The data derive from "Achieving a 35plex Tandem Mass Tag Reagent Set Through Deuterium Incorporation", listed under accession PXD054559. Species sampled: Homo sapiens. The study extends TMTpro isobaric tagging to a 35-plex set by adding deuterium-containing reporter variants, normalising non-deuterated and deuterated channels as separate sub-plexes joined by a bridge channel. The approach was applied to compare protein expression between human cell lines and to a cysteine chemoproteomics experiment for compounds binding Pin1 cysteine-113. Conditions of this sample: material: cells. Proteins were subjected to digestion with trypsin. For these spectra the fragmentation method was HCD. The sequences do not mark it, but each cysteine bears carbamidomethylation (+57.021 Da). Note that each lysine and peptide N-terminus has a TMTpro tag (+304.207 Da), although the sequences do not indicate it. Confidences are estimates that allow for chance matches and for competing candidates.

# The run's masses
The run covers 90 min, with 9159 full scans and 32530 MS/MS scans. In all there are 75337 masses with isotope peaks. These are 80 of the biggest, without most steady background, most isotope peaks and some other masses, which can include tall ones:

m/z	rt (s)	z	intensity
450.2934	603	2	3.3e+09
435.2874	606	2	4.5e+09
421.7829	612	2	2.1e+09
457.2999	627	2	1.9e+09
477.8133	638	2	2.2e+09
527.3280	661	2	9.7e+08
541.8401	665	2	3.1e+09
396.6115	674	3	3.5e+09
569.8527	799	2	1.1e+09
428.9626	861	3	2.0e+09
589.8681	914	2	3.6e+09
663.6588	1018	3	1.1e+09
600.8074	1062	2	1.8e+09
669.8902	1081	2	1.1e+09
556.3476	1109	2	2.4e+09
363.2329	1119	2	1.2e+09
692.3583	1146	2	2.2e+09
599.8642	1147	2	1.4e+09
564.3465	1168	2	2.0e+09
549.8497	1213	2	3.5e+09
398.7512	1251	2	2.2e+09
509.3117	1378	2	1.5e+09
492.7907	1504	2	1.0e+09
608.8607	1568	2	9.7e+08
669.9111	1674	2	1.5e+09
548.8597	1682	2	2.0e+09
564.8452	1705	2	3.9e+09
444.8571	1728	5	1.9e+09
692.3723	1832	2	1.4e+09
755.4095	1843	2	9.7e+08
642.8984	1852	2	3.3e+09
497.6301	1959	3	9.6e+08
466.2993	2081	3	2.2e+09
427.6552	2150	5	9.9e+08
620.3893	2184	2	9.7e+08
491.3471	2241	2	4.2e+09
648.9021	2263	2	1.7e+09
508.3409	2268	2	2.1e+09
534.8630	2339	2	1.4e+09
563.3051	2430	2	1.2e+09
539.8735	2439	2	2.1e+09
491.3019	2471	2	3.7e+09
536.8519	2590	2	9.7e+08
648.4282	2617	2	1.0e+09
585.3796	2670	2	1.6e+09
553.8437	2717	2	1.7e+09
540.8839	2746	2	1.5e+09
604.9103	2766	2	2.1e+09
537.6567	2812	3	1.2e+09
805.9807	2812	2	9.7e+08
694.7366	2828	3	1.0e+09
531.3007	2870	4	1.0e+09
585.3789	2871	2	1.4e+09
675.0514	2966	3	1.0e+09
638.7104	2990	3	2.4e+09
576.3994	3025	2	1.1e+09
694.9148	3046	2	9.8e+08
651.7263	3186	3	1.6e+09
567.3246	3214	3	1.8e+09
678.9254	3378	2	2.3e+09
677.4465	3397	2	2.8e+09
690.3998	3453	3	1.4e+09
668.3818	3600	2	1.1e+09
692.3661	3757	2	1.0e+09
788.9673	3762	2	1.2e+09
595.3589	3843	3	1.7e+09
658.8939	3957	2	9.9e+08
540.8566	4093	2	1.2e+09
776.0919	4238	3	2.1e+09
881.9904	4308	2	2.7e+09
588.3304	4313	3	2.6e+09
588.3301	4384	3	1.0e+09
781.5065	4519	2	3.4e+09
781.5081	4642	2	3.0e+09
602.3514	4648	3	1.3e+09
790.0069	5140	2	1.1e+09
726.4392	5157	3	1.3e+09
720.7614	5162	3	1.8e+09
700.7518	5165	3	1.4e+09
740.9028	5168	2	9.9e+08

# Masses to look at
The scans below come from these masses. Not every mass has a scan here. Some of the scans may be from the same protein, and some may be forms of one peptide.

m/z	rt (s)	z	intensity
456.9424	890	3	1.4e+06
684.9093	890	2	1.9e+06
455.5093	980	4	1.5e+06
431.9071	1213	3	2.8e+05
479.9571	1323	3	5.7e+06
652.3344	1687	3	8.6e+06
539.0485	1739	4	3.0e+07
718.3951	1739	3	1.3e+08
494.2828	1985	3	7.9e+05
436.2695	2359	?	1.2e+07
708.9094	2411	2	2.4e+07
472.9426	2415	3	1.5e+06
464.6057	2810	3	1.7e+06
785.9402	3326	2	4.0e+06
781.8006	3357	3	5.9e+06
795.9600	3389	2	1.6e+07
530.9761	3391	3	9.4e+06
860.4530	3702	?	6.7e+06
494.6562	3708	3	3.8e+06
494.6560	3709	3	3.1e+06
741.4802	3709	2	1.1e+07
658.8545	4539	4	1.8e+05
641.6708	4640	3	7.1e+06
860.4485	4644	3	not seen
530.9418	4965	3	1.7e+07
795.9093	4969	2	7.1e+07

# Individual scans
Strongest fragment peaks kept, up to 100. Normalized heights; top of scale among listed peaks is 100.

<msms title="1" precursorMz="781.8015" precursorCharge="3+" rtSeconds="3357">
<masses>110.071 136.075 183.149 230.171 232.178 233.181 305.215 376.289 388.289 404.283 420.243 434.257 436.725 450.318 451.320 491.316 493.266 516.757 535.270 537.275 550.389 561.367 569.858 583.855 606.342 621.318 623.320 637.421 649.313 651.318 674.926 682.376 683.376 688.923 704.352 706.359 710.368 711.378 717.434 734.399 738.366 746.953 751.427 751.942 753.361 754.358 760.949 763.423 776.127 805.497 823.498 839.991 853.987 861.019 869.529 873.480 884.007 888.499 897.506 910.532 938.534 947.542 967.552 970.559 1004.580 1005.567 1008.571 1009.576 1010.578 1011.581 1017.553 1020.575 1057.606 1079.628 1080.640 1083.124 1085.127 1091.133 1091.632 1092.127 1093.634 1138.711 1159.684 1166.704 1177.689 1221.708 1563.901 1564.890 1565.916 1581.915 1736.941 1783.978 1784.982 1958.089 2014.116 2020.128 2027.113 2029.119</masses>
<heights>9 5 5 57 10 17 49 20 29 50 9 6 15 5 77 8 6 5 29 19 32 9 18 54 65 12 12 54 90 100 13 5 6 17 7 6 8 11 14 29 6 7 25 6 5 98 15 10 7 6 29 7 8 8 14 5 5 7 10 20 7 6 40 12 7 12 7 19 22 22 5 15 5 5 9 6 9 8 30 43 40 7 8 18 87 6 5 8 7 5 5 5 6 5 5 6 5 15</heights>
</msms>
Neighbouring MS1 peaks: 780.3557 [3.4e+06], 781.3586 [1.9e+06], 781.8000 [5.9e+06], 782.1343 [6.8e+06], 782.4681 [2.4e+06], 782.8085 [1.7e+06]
What each peak is:
451.320,y1 +K
550.389,y2 +V
637.421,y3 +S
823.498,y4 +W
910.532,y5 +S
967.552,y6 +G
1080.640,y7 +L
1177.689,y8 +P
805.497,y9²⁺ +K
869.529,y10²⁺ +Q
970.559,y12²⁺ +SD
404.283,b1 +V
491.316,b2 +S
606.342,b3 +D
734.399,b4 +Q
1166.704,b5 +K
583.855,b5²⁺
688.923,b7²⁺ +PL
717.434,b8²⁺ +G
760.949,b9²⁺ +S
853.987,b10²⁺ +W
897.506,b11²⁺ +S
1159.684,y8-H2O
861.019,y10-NH3²⁺
751.942,b9-H2O²⁺
888.499,b11-H2O²⁺
938.534,b12-NH3²⁺
376.289,a1
1138.711,a5
776.127,precursor-NH3³⁺
561.367,QK internal
763.423,SDQK internal
305.215,cleaved tag
Likeliest peptide: VSDQKPLGSWSVK
Confidence: very strong, 99%

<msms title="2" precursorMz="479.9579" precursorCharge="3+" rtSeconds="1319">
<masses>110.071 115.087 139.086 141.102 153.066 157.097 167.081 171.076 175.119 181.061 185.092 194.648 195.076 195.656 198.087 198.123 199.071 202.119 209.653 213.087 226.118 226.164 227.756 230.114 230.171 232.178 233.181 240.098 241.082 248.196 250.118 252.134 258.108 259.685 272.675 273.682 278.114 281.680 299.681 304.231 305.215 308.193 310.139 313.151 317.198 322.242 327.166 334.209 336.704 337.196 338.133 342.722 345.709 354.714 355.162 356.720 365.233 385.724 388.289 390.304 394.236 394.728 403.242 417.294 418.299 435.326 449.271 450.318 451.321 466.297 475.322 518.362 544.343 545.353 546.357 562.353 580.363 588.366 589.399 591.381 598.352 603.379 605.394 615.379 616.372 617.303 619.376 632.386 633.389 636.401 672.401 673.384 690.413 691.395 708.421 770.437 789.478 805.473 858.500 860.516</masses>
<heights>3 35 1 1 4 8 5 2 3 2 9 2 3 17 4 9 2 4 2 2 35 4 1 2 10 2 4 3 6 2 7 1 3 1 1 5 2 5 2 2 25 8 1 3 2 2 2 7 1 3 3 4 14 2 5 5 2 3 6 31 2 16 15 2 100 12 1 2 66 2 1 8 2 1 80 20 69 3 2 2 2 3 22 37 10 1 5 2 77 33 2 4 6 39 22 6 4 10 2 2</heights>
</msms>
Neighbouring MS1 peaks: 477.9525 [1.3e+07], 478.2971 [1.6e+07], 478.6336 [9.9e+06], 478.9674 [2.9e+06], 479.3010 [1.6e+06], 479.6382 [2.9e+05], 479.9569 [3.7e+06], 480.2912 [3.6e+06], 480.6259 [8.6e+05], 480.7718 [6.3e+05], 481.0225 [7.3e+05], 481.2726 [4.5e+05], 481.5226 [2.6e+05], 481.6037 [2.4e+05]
What each peak is:
451.321,y1 +K
226.164,y1²⁺
580.363,y2 +E
708.421,y3 +Q
354.714,y3²⁺
805.473,y4 +P
403.242,y4²⁺
418.299,b1 +I
546.357,b2 +Q
633.389,b3 +S
858.500,b5 +PQ
562.353,y2-H2O
281.680,y2-H2O²⁺
690.413,y3-H2O
691.395,y3-NH3
345.709,y3-H2O²⁺
394.236,y4-H2O²⁺
394.728,y4-NH3²⁺
615.379,b3-H2O
390.304,a1
518.362,a2
605.394,a3
157.097,SP-CO internal
167.081,SP-H2O internal
185.092,SP internal
198.123,PQ-CO internal
226.118,PQ internal
230.114,QE-CO internal
240.098,QE-H2O internal
258.108,QE internal
313.151,QSP internal
355.162,PQE internal
305.215,cleaved tag
Likeliest peptide: IQSPQEK
Confidence: very strong, 99%

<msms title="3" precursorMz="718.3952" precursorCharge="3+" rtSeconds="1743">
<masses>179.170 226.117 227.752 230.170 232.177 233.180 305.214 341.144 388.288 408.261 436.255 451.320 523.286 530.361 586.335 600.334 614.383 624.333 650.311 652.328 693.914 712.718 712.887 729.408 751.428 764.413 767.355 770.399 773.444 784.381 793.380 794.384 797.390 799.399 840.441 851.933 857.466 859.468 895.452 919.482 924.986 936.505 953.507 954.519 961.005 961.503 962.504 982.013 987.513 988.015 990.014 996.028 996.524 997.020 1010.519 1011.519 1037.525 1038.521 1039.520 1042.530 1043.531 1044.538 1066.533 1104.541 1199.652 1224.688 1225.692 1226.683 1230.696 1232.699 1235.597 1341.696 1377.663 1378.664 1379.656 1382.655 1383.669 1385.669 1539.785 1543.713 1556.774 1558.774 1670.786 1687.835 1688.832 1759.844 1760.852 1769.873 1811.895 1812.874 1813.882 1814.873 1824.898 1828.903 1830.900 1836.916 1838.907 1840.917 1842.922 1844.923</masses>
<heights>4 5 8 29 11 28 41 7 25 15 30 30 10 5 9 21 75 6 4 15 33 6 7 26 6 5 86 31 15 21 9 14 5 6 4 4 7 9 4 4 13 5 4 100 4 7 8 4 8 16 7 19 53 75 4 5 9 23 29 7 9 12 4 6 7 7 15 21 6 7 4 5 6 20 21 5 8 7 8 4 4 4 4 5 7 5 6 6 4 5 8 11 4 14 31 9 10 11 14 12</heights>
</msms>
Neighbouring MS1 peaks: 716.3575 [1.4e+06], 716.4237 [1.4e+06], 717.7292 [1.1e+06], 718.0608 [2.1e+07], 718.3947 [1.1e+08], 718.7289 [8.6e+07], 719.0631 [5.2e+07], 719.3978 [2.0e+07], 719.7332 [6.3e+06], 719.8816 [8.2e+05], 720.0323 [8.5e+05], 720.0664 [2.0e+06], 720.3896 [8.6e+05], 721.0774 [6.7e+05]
What each peak is:
451.320,y1 +K
614.383,y2 +Y
729.408,y3 +D
857.466,y4 +Q
954.519,y5 +P
693.914,y6²⁺ +K
751.428,y7²⁺ +D
859.468,y9²⁺ +SE
436.255,b1 +M
523.286,b2 +S
652.328,b3 +E
767.355,b4 +D
1199.652,b5 +K
600.334,b5²⁺
712.887,b7²⁺ +PQ
1539.785,b8 +D
770.399,b8²⁺
851.933,b9²⁺ +Y
840.441,y4-NH3
936.505,y5-H2O
408.261,a1
624.333,a3
712.718,precursor-NH3³⁺
341.144,PQD internal
764.413,SEDK internal
773.444,DKPQ internal
305.214,cleaved tag
Likeliest peptide: MSEDKPQDYK
Confidence: very strong, 99%

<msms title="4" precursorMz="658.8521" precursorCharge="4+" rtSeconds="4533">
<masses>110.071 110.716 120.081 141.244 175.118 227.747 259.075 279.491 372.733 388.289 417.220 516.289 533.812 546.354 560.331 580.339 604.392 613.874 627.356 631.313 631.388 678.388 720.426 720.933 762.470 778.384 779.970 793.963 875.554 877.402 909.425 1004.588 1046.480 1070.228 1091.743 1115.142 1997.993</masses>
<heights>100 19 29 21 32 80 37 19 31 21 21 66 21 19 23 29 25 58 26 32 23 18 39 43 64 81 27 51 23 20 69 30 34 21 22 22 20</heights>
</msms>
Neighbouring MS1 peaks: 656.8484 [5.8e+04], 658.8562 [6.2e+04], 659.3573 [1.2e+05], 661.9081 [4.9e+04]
What each peak is:
175.118,y1 +R
417.220,y4 +GGQ
516.289,y5 +V
631.313,y6 +D
778.384,y7 +F
909.425,y8 +M
1046.480,y9 +H
580.339,b2 +FQ
613.874,b5²⁺ +VDK
720.426,b7²⁺ +VN
793.963,b8²⁺ +F
110.071,immonium H
120.081,immonium F
720.933,b7²⁺ isotope
Likeliest peptide: FQVDKVNFHMFDVGGQR
Confidence: very strong, 99%

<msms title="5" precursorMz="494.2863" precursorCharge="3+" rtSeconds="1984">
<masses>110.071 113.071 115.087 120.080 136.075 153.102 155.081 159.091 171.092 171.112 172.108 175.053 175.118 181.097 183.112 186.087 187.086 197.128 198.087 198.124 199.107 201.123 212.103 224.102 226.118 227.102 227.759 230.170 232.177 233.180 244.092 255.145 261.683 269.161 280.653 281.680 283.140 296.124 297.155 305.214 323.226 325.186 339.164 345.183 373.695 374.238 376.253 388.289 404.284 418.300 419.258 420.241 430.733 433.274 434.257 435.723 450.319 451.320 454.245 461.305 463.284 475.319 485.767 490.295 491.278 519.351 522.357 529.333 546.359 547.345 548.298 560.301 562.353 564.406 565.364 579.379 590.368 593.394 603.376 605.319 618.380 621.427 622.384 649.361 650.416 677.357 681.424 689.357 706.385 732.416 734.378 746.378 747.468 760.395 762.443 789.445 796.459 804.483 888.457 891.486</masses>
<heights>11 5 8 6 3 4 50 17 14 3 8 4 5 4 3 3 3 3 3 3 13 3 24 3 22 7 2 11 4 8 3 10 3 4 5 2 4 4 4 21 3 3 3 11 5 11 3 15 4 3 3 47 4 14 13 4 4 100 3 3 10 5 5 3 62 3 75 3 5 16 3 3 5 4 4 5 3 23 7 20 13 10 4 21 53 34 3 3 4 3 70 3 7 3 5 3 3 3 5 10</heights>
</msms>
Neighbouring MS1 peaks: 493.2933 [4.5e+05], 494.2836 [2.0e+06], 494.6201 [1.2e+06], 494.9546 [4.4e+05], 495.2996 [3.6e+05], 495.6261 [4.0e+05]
What each peak is:
451.320,y1 +K
522.357,y2 +A
261.683,y2²⁺
593.394,y3 +A
650.416,y4 +G
747.468,y5 +P
374.238,y5²⁺
804.483,y6 +G
420.241,b1 +D
491.278,b2 +A
677.357,b3 +W
734.378,b4 +G
888.457,b6 +PG
463.284,a2
649.361,a3
706.385,a4
155.081,GP internal
212.103,GPG internal
226.118,PGA internal
283.140,GPGA internal
297.155,PGAA internal
159.091,immonium W
305.214,cleaved tag
Likeliest peptide: DAWGPGAAK
Confidence: very strong, 99%

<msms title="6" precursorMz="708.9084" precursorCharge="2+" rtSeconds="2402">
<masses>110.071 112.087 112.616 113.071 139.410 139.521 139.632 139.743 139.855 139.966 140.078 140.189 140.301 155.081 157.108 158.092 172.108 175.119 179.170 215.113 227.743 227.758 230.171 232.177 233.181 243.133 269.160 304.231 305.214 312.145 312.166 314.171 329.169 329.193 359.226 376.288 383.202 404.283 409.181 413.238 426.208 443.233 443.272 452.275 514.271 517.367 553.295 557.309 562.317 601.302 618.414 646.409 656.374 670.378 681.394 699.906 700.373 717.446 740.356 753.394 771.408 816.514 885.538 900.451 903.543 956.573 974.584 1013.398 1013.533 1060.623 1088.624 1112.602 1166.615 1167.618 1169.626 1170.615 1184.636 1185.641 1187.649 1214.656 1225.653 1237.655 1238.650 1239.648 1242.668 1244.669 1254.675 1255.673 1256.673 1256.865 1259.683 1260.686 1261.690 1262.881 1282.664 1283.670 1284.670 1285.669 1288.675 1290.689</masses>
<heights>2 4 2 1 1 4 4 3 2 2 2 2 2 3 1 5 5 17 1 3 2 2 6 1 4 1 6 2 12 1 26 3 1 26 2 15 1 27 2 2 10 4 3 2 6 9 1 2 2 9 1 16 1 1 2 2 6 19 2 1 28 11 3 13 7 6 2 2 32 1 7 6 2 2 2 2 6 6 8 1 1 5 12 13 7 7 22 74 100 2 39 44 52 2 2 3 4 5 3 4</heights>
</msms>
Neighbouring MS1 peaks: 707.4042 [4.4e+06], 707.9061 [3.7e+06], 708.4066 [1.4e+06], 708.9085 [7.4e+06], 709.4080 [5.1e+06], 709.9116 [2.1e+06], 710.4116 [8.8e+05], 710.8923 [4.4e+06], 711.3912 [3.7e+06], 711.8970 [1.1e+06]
What each peak is:
175.119,y1 +R
329.193,y3 +PG
443.233,y4 +N
514.271,y5 +A
601.302,y6 +S
700.373,y7 +V
771.408,y8 +A
900.451,y9 +E
1013.533,y10 +L
404.283,b1 +V
517.367,b2 +L
646.409,b3 +E
717.446,b4 +A
816.514,b5 +V
903.543,b6 +S
974.584,b7 +A
1088.624,b8 +N
157.108,y1-H2O
158.092,y1-NH3
215.113,y2-NH3
312.166,y3-NH3
426.208,y4-NH3
753.394,y8-H2O
885.538,b6-H2O
956.573,b7-H2O
376.288,a1
618.414,a3
699.906,precursor-H2O²⁺
314.171,LEA internal
413.238,LEAV internal
112.087,immonium R-NH3
305.214,cleaved tag
Likeliest peptide: VLEAVSANPGR
Confidence: very strong, 99%

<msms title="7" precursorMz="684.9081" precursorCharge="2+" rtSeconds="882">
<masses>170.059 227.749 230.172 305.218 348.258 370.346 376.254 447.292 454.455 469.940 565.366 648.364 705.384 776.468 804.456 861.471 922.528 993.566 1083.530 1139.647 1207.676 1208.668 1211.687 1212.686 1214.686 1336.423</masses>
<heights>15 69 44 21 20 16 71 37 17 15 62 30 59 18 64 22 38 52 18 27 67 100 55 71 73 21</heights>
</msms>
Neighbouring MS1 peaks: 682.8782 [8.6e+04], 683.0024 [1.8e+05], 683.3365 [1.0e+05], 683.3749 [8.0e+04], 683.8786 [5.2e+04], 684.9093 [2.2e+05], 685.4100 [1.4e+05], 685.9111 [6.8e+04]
What each peak is:
565.366,y3 +GGK
922.528,y8
993.566,y9 +A
376.254,b1 +A
447.292,b2 +A
648.364,b5 +GGS
705.384,b6 +G
804.456,b7 +V
861.471,b8 +G
348.258,a1
Likeliest peptide: AAGGSGVGGK
Confidence: very strong, 99%

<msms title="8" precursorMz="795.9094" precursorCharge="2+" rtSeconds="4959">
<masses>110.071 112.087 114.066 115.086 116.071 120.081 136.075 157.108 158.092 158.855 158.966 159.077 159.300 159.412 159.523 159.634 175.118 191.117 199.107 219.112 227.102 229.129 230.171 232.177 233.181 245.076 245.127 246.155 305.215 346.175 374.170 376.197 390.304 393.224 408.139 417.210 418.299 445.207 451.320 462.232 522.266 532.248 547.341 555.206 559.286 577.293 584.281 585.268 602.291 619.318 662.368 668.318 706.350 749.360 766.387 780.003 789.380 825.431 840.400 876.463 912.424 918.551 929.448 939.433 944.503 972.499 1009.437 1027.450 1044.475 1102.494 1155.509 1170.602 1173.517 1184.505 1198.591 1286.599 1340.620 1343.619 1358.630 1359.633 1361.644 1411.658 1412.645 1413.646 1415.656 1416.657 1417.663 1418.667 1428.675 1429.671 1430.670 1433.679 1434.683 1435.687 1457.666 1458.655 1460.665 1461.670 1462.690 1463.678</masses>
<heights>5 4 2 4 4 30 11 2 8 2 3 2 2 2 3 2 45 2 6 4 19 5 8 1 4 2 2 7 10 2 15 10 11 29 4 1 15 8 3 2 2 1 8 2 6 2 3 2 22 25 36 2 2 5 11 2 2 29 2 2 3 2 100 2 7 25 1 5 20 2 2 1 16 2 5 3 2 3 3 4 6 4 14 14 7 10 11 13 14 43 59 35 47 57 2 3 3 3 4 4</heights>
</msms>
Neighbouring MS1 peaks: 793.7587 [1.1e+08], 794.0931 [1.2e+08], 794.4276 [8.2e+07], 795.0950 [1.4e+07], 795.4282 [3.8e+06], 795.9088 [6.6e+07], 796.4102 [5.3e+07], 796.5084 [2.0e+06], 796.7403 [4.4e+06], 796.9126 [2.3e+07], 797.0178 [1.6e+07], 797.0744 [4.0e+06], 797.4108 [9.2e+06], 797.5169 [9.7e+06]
What each peak is:
175.118,y1 +R
246.155,y2 +A
393.224,y3 +F
522.266,y4 +E
619.318,y5 +P
766.387,y6 +F
929.448,y7 +Y
1044.475,y8 +D
1173.517,y9 +E
418.299,b1 +I
547.341,b2 +E
662.368,b3 +D
825.431,b4 +Y
972.499,b5 +F
1198.591,b7 +PE
157.108,y1-H2O
158.092,y1-NH3
229.129,y2-NH3
376.197,y3-NH3
602.291,y5-NH3
749.360,y6-NH3
912.424,y7-NH3
1027.450,y8-NH3
1155.509,y9-H2O
390.304,a1
944.503,a5
1170.602,a7
191.117,FA-CO internal
199.107,PE-CO internal
219.112,FA internal
227.102,PE internal
245.076,ED internal
245.127,FP internal
374.170,FPE internal
408.139,EDY internal
445.207,PEFA internal
555.206,EDYF internal
112.087,immonium R-NH3
120.081,immonium F
136.075,immonium Y
305.215,cleaved tag
Likeliest peptide: IEDYFPEFAR
Confidence: very strong, 99%

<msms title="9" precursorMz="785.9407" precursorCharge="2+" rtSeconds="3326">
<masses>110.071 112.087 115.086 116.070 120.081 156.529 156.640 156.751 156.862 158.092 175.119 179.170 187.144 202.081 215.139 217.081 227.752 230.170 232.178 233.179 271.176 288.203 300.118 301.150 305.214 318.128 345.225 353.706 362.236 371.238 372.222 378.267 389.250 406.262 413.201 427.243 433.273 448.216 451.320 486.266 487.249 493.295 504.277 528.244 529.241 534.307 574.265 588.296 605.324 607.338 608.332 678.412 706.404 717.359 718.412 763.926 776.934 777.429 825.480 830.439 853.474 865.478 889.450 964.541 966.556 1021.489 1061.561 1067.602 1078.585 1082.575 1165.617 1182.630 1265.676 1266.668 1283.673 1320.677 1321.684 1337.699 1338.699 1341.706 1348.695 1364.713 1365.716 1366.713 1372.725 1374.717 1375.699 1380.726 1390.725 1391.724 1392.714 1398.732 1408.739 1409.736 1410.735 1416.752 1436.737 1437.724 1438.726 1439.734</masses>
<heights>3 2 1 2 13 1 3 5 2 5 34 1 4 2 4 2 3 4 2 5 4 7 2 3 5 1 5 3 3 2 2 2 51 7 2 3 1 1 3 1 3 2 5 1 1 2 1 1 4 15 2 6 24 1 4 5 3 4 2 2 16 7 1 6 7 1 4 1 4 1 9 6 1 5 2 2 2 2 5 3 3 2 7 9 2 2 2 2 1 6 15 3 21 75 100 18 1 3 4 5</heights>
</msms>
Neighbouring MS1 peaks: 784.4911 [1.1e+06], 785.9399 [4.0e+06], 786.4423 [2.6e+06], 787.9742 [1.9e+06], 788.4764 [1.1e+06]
What each peak is:
175.119,y1 +R
288.203,y2 +I
389.250,y3 +T
504.277,y4 +D
605.324,y5 +T
718.412,y6 +L
865.478,y7 +F
964.541,y8 +V
1078.585,y9 +N
1165.617,y10 +S
406.262,b1 +T
493.295,b2 +S
607.338,b3 +N
706.404,b4 +V
853.474,b5 +F
966.556,b6 +L
1067.602,b7 +T
1182.630,b8 +D
1283.673,b9 +T
158.092,y1-NH3
271.176,y2-NH3
371.238,y3-H2O
372.222,y3-NH3
486.266,y4-H2O
487.249,y4-NH3
588.296,y5-NH3
1061.561,y9-NH3
1265.676,b9-H2O
378.267,a1
678.412,a4
825.480,a5
776.934,precursor-H2O²⁺
777.429,precursor-NH3²⁺
300.118,TDT-H2O internal
301.150,SNV internal
318.128,TDT internal
448.216,SNVF internal
112.087,immonium R-NH3
120.081,immonium F
305.214,cleaved tag
Likeliest peptide: TSNVFLTDTIR
Confidence: very strong, 99%

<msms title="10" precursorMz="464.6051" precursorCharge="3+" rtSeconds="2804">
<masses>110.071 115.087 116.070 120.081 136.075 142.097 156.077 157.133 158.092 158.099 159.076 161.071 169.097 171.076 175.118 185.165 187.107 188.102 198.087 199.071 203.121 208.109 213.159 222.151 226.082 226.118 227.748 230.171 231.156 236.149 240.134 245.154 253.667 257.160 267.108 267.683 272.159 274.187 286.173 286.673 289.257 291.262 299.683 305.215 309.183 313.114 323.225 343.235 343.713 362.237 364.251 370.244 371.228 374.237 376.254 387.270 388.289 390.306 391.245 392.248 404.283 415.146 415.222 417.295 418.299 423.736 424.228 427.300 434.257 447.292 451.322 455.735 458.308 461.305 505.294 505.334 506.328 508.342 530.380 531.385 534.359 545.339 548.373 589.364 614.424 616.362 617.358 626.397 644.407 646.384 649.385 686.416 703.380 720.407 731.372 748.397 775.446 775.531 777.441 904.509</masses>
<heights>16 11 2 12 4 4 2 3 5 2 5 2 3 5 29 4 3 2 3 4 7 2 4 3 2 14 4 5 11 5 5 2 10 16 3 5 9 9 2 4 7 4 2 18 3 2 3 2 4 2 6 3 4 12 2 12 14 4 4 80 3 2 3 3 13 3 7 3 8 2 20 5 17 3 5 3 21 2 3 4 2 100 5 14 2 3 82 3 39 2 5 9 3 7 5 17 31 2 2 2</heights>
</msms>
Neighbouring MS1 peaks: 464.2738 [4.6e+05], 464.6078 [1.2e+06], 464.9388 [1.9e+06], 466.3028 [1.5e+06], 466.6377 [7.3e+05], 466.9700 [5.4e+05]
What each peak is:
175.118,y1 +R
274.187,y2 +V
387.270,y3 +I
458.308,y4 +A
545.339,y5 +S
644.407,y6 +V
775.446,y7 +M
392.248,b1 +S
617.358,b3 +PQ
748.397,b4 +M
158.092,y1-NH3
257.160,y2-NH3
370.244,y3-NH3
626.397,y6-H2O
731.372,b4-NH3
364.251,a1
461.305,a2
589.364,a3
720.407,a4
159.076,SA internal
169.097,VS-H2O internal
185.165,IV-CO internal
187.107,VS internal
213.159,IV internal
226.118,PQ internal
272.159,SAI internal
371.228,VSAI internal
305.215,cleaved tag
Likeliest peptide: SPQMVSAIVR
Confidence: very strong, 99%

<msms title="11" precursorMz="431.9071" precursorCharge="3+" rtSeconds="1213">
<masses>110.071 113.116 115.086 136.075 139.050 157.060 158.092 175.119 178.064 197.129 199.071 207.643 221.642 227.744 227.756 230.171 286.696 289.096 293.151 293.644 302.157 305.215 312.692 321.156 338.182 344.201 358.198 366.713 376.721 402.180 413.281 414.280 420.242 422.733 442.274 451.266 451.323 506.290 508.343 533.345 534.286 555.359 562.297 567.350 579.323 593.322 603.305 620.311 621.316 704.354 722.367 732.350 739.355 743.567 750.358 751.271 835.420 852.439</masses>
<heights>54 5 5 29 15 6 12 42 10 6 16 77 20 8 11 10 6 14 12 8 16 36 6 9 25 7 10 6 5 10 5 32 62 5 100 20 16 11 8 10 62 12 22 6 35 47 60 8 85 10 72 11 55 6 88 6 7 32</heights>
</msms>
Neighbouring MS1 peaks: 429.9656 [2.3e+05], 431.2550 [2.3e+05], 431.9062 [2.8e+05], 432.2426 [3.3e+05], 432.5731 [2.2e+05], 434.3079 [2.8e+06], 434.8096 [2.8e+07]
What each peak is:
175.119,y1 +R
338.182,y2 +Y
451.266,y3 +L
579.323,y4 +Q
739.355,y5 +C
852.439,y6 +L
442.274,b1 +H
221.642,b1²⁺
555.359,b2 +L
358.198,b3²⁺ +C
158.092,y1-NH3
321.156,y2-NH3
562.297,y4-NH3
835.420,y6-NH3
414.280,a1
402.180,LCQ internal
110.071,immonium H
136.075,immonium Y
305.215,cleaved tag
Likeliest peptide: HLCQLYR
Confidence: very strong, 99%

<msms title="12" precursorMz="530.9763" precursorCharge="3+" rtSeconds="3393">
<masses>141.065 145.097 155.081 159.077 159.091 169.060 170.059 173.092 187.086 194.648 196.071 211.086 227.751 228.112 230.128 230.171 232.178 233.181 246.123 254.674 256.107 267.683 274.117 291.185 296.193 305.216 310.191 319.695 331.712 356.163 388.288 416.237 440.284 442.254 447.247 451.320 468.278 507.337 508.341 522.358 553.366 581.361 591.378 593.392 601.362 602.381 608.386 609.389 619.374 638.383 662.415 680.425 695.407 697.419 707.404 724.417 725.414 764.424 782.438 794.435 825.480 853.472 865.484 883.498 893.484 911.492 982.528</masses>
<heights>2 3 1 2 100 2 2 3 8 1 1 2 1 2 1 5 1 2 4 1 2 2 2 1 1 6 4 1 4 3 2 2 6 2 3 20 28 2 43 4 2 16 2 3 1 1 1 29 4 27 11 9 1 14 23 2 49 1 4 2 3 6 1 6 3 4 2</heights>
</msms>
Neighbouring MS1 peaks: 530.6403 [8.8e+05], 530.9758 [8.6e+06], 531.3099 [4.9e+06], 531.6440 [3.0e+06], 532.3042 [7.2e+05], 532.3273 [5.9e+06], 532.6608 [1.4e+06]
What each peak is:
451.320,y1 +K
508.341,y2 +G
254.674,y2²⁺
609.389,y3 +T
680.425,y4 +A
468.278,b1 +Y
581.361,b2 +L
638.383,b3 +G
725.414,b4 +S
911.492,b5 +W
982.528,b6 +A
591.378,y3-H2O
296.193,y3-H2O²⁺
662.415,y4-H2O
331.712,y4-H2O²⁺
707.404,b4-H2O
893.484,b5-H2O
440.284,a1
553.366,a2
697.419,a4
883.498,a5
141.065,TG-H2O internal
145.097,AT-CO internal
155.081,AT-H2O internal
159.077,TG internal
173.092,AT internal
246.123,SW-CO internal
256.107,SW-H2O internal
274.117,SW internal
159.091,immonium W
305.216,cleaved tag
Likeliest peptide: YLGSWATGK
Confidence: very strong, 99%

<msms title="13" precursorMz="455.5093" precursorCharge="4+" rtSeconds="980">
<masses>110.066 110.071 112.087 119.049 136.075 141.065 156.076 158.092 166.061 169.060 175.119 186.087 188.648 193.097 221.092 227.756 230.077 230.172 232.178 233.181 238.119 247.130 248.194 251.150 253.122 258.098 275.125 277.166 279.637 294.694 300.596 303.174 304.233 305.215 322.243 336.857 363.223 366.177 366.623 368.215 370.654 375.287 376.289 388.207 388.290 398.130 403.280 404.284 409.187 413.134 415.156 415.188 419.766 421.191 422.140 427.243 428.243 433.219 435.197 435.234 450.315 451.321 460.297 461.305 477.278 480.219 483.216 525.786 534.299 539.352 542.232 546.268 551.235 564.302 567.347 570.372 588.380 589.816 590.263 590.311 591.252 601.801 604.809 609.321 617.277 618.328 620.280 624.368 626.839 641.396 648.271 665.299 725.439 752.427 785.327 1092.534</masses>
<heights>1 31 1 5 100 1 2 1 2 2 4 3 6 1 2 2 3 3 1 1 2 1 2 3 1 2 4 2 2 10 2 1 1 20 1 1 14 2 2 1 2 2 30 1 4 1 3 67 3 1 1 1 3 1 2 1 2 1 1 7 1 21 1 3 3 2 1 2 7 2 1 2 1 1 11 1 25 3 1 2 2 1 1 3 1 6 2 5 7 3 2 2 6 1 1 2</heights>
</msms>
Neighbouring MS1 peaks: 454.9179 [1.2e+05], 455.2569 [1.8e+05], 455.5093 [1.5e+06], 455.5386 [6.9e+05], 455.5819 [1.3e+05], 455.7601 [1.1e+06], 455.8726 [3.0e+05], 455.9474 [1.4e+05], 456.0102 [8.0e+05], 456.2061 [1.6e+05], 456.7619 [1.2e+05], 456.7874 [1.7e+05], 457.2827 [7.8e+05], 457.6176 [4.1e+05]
What each peak is:
451.321,y1 +K
588.380,y2 +H
294.694,y2²⁺
725.439,y3 +H
363.223,y3²⁺
419.766,y4²⁺ +I
477.278,y5²⁺ +D
534.299,y6²⁺ +N
626.839,y8²⁺ +GQ
404.284,b1 +V
567.347,b2 +Y
624.368,b3 +G
752.427,b4 +Q
570.372,y2-H2O
525.786,y6-NH3²⁺
589.816,y7-NH3²⁺
618.328,y8-NH3²⁺
376.289,a1
539.352,a2
158.092,GQ-CO internal
186.087,GQ internal
193.097,YG-CO internal
221.092,YG internal
230.077,ND internal
247.130,HH-CO internal
251.150,IH internal
275.125,HH internal
366.177,DIH internal
388.207,IHH internal
415.156,GQND internal
480.219,NDIH internal
110.071,immonium H
136.075,immonium Y
305.215,cleaved tag
Likeliest peptide: VYGQNDIHHK
Confidence: very strong, 99%

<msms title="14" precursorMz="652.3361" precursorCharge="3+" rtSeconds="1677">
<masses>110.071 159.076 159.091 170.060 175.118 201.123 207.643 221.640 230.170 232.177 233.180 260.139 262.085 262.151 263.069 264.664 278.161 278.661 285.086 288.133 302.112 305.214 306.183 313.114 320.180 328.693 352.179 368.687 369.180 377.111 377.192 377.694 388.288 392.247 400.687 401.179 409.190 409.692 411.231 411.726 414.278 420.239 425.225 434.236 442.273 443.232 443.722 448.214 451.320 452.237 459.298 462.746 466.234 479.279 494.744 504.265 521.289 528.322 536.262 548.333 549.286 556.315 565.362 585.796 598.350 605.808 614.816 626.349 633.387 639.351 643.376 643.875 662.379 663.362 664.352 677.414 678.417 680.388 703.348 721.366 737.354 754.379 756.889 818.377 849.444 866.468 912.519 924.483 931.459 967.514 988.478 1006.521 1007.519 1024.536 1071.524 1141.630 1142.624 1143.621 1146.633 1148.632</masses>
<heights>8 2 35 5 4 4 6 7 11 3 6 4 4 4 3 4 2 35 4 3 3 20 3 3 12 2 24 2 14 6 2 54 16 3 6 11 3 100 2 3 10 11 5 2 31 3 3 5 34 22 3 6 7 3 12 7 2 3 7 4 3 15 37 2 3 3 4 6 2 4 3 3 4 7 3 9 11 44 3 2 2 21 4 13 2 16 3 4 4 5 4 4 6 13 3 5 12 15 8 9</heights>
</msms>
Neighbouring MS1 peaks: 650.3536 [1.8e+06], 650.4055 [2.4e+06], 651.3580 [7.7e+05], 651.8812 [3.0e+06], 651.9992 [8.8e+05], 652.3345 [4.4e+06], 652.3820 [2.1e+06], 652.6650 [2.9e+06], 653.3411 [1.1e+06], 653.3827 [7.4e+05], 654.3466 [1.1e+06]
What each peak is:
451.320,y1 +K
565.362,y2 +N
680.388,y3 +D
866.468,y4 +W
967.514,y5 +T
1024.536,y6 +G
442.273,b1 +H
221.640,b1²⁺
556.315,b2 +N
278.661,b2²⁺
703.348,b3 +M(+15.99)
352.179,b3²⁺
818.377,b4 +D
409.692,b4²⁺
931.459,b5 +I
466.234,b5²⁺
988.478,b6 +G
494.744,b6²⁺
548.333,y2-NH3
662.379,y3-H2O
663.362,y3-NH3
849.444,y4-NH3
425.225,y4-NH3²⁺
1006.521,y6-H2O
1007.519,y6-NH3
639.351,b3-CH4SO
754.379,b4-CH4SO
400.687,b4-H2O²⁺
401.179,b4-NH3²⁺
924.483,b6-CH4SO
1071.524,b7-H2O
536.262,b7-H2O²⁺
414.278,a1
528.322,a2
159.076,GT internal
260.139,TW-CO internal
262.085,NM(+15.99) internal
263.069,M(+15.99)D internal
288.133,TW internal
302.112,WD internal
377.111,NM(+15.99)D internal
110.071,immonium H
159.091,immonium W
305.214,cleaved tag
Likeliest peptide: HNM(+15.99)DIGTWDNK
Confidence: very strong, 99%

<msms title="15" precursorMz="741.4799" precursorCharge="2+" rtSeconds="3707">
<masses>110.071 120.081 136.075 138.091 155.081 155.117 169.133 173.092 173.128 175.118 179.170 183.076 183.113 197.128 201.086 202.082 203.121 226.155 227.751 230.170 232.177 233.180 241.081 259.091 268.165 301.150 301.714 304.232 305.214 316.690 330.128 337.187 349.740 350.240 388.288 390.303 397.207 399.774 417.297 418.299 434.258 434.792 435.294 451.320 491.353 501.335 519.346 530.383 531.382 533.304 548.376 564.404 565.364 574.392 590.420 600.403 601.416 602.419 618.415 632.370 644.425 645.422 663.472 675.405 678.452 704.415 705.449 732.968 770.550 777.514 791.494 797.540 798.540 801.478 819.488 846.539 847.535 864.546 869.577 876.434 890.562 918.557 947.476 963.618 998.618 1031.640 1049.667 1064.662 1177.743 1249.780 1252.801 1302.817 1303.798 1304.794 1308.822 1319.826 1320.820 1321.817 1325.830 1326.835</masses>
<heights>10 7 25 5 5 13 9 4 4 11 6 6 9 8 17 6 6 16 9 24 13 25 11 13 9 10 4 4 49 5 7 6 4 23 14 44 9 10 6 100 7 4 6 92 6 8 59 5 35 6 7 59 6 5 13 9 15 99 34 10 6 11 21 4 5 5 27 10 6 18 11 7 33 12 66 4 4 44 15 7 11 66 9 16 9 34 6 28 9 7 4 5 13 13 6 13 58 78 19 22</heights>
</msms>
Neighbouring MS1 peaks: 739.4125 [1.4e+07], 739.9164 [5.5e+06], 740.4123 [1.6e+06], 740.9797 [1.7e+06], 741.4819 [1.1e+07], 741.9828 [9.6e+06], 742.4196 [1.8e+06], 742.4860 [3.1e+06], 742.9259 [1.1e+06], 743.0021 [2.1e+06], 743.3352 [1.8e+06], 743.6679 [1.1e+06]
What each peak is:
451.320,y1 +K
564.404,y2 +L
663.472,y3 +V
777.514,y4 +N
864.546,y5 +S
963.618,y6 +V
1064.662,y7 +T
418.299,b1 +L
519.346,b2 +T
618.415,b3 +V
705.449,b4 +S
819.488,b5 +N
918.557,b6 +V
1031.640,b7 +L
846.539,y5-H2O
501.335,b2-H2O
600.403,b3-H2O
801.478,b5-H2O
390.303,a1
491.353,a2
590.420,a3
791.494,a5
890.562,a6
732.968,precursor-NH3²⁺
202.082,SN internal
301.150,VSN internal
305.214,cleaved tag
Likeliest peptide: LTVSNVLK
Confidence: very strong, 99%

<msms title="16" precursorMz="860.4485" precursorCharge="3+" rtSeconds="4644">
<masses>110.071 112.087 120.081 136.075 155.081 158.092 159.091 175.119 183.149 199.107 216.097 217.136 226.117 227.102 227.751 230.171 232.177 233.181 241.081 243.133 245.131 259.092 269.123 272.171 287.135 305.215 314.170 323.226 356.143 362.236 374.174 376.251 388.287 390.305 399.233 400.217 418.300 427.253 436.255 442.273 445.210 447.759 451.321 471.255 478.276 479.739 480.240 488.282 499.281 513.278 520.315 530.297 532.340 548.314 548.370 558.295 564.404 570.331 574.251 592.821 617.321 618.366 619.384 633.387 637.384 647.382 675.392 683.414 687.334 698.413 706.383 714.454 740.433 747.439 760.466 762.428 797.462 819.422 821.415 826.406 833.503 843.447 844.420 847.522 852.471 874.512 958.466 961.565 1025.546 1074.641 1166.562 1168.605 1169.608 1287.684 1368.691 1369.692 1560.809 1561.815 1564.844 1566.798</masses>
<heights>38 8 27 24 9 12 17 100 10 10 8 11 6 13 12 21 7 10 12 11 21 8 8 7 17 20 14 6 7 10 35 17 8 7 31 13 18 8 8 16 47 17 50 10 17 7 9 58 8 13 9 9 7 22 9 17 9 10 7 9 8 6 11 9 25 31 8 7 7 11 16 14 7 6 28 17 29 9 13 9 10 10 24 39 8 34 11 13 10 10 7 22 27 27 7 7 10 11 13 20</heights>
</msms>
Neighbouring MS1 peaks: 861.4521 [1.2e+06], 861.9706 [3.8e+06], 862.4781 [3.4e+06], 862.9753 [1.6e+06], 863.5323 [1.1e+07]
What each peak is:
175.119,y1 +R
478.276,y4 +FVG
706.383,y6 +LD
821.415,y7 +D
958.466,y8 +H
479.739,y8²⁺
1168.605,y10 +PI
1368.691,y12 +AE
442.273,b1 +H
570.331,b2 +Q
683.414,b3 +L
740.433,b4 +G
797.462,b5 +G
399.233,b5²⁺
447.759,b6²⁺ +P
1025.546,b7 +M
513.278,b7²⁺
158.092,y1-NH3
110.071,immonium H
112.087,immonium R-NH3
120.081,immonium F
159.091,immonium W
305.215,cleaved tag
1169.608,y10 isotope
1369.692,y12 isotope
Likeliest peptide: HQLGGPMWAEPIHDLDFVGR
Confidence: strong, 90%

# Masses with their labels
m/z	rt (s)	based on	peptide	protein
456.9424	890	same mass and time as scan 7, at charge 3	AAGGSGVGGK	NOP53
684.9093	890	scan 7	AAGGSGVGGK	NOP53
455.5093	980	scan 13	VYGQNDIHHK	G3BP2
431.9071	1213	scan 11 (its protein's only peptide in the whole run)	HLCQLYR	FHIP2B (rests on one peptide)
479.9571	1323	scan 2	IQSPQEK	GGA2
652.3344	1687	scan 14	HNM(+15.99)DIGTWDNK	YTHDF1 (or a close relative)
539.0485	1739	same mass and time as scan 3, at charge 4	MSEDKPQDYK	CTNNB1
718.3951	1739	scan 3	MSEDKPQDYK	CTNNB1
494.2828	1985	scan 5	DAWGPGAAK	TFRC (or a close relative)
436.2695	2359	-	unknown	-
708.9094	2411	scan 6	VLEAVSANPGR	TRMT1
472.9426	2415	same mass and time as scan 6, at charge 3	VLEAVSANPGR	TRMT1
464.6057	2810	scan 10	SPQMVSAIVR	CTNNB1
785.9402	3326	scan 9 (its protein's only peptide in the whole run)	TSNVFLTDTIR	TBC1D8 (rests on one peptide)
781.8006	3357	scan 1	VSDQKPLGSWSVK	NOL11
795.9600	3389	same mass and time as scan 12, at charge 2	YLGSWATGK	GGA2
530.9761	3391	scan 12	YLGSWATGK	GGA2
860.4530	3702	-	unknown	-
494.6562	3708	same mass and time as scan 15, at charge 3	LTVSNVLK	TFRC
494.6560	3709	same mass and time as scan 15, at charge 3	LTVSNVLK	TFRC
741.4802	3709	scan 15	LTVSNVLK	TFRC
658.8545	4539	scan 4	FQVDKVNFHMFDVGGQR	GNAS (or a close relative)
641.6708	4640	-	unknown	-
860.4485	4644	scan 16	HQLGGPMWAEPIHDLDFVGR	TRMT1
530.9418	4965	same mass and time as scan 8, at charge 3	IEDYFPEFAR	GNAS
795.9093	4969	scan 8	IEDYFPEFAR	GNAS

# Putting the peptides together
- Scans 2 and 12: 2 peptides of ADP-ribosylation factor-binding protein GGA2 (GGA2, Q9UJY4). These scans cover residues 71-77 and 118-126 of its 613 residues.
- Scans 3 and 10: 2 peptides of Catenin beta-1 (CTNNB1, P35222). These scans cover residues 191-200 and 662-671 of its 781 residues.
- Scans 4 and 8: 2 peptides of Guanine nucleotide-binding protein G(s) subunit alpha isoforms short (GNAS, P63092). These scans cover residues 212-228 and 308-317 of its 394 residues. 1 of the peptides could also come from a close relative.
- Scans 5 and 15: 2 peptides of Transferrin receptor protein 1 (TFRC, P02786). These scans cover residues 375-382 and 410-418 of its 760 residues. 1 of the peptides could also come from a close relative.
- Scans 6 and 16: 2 peptides of tRNA (guanine(26)-N(2))-dimethyltransferase (TRMT1, Q9NXH9). These scans cover residues 391-421 of its 659 residues.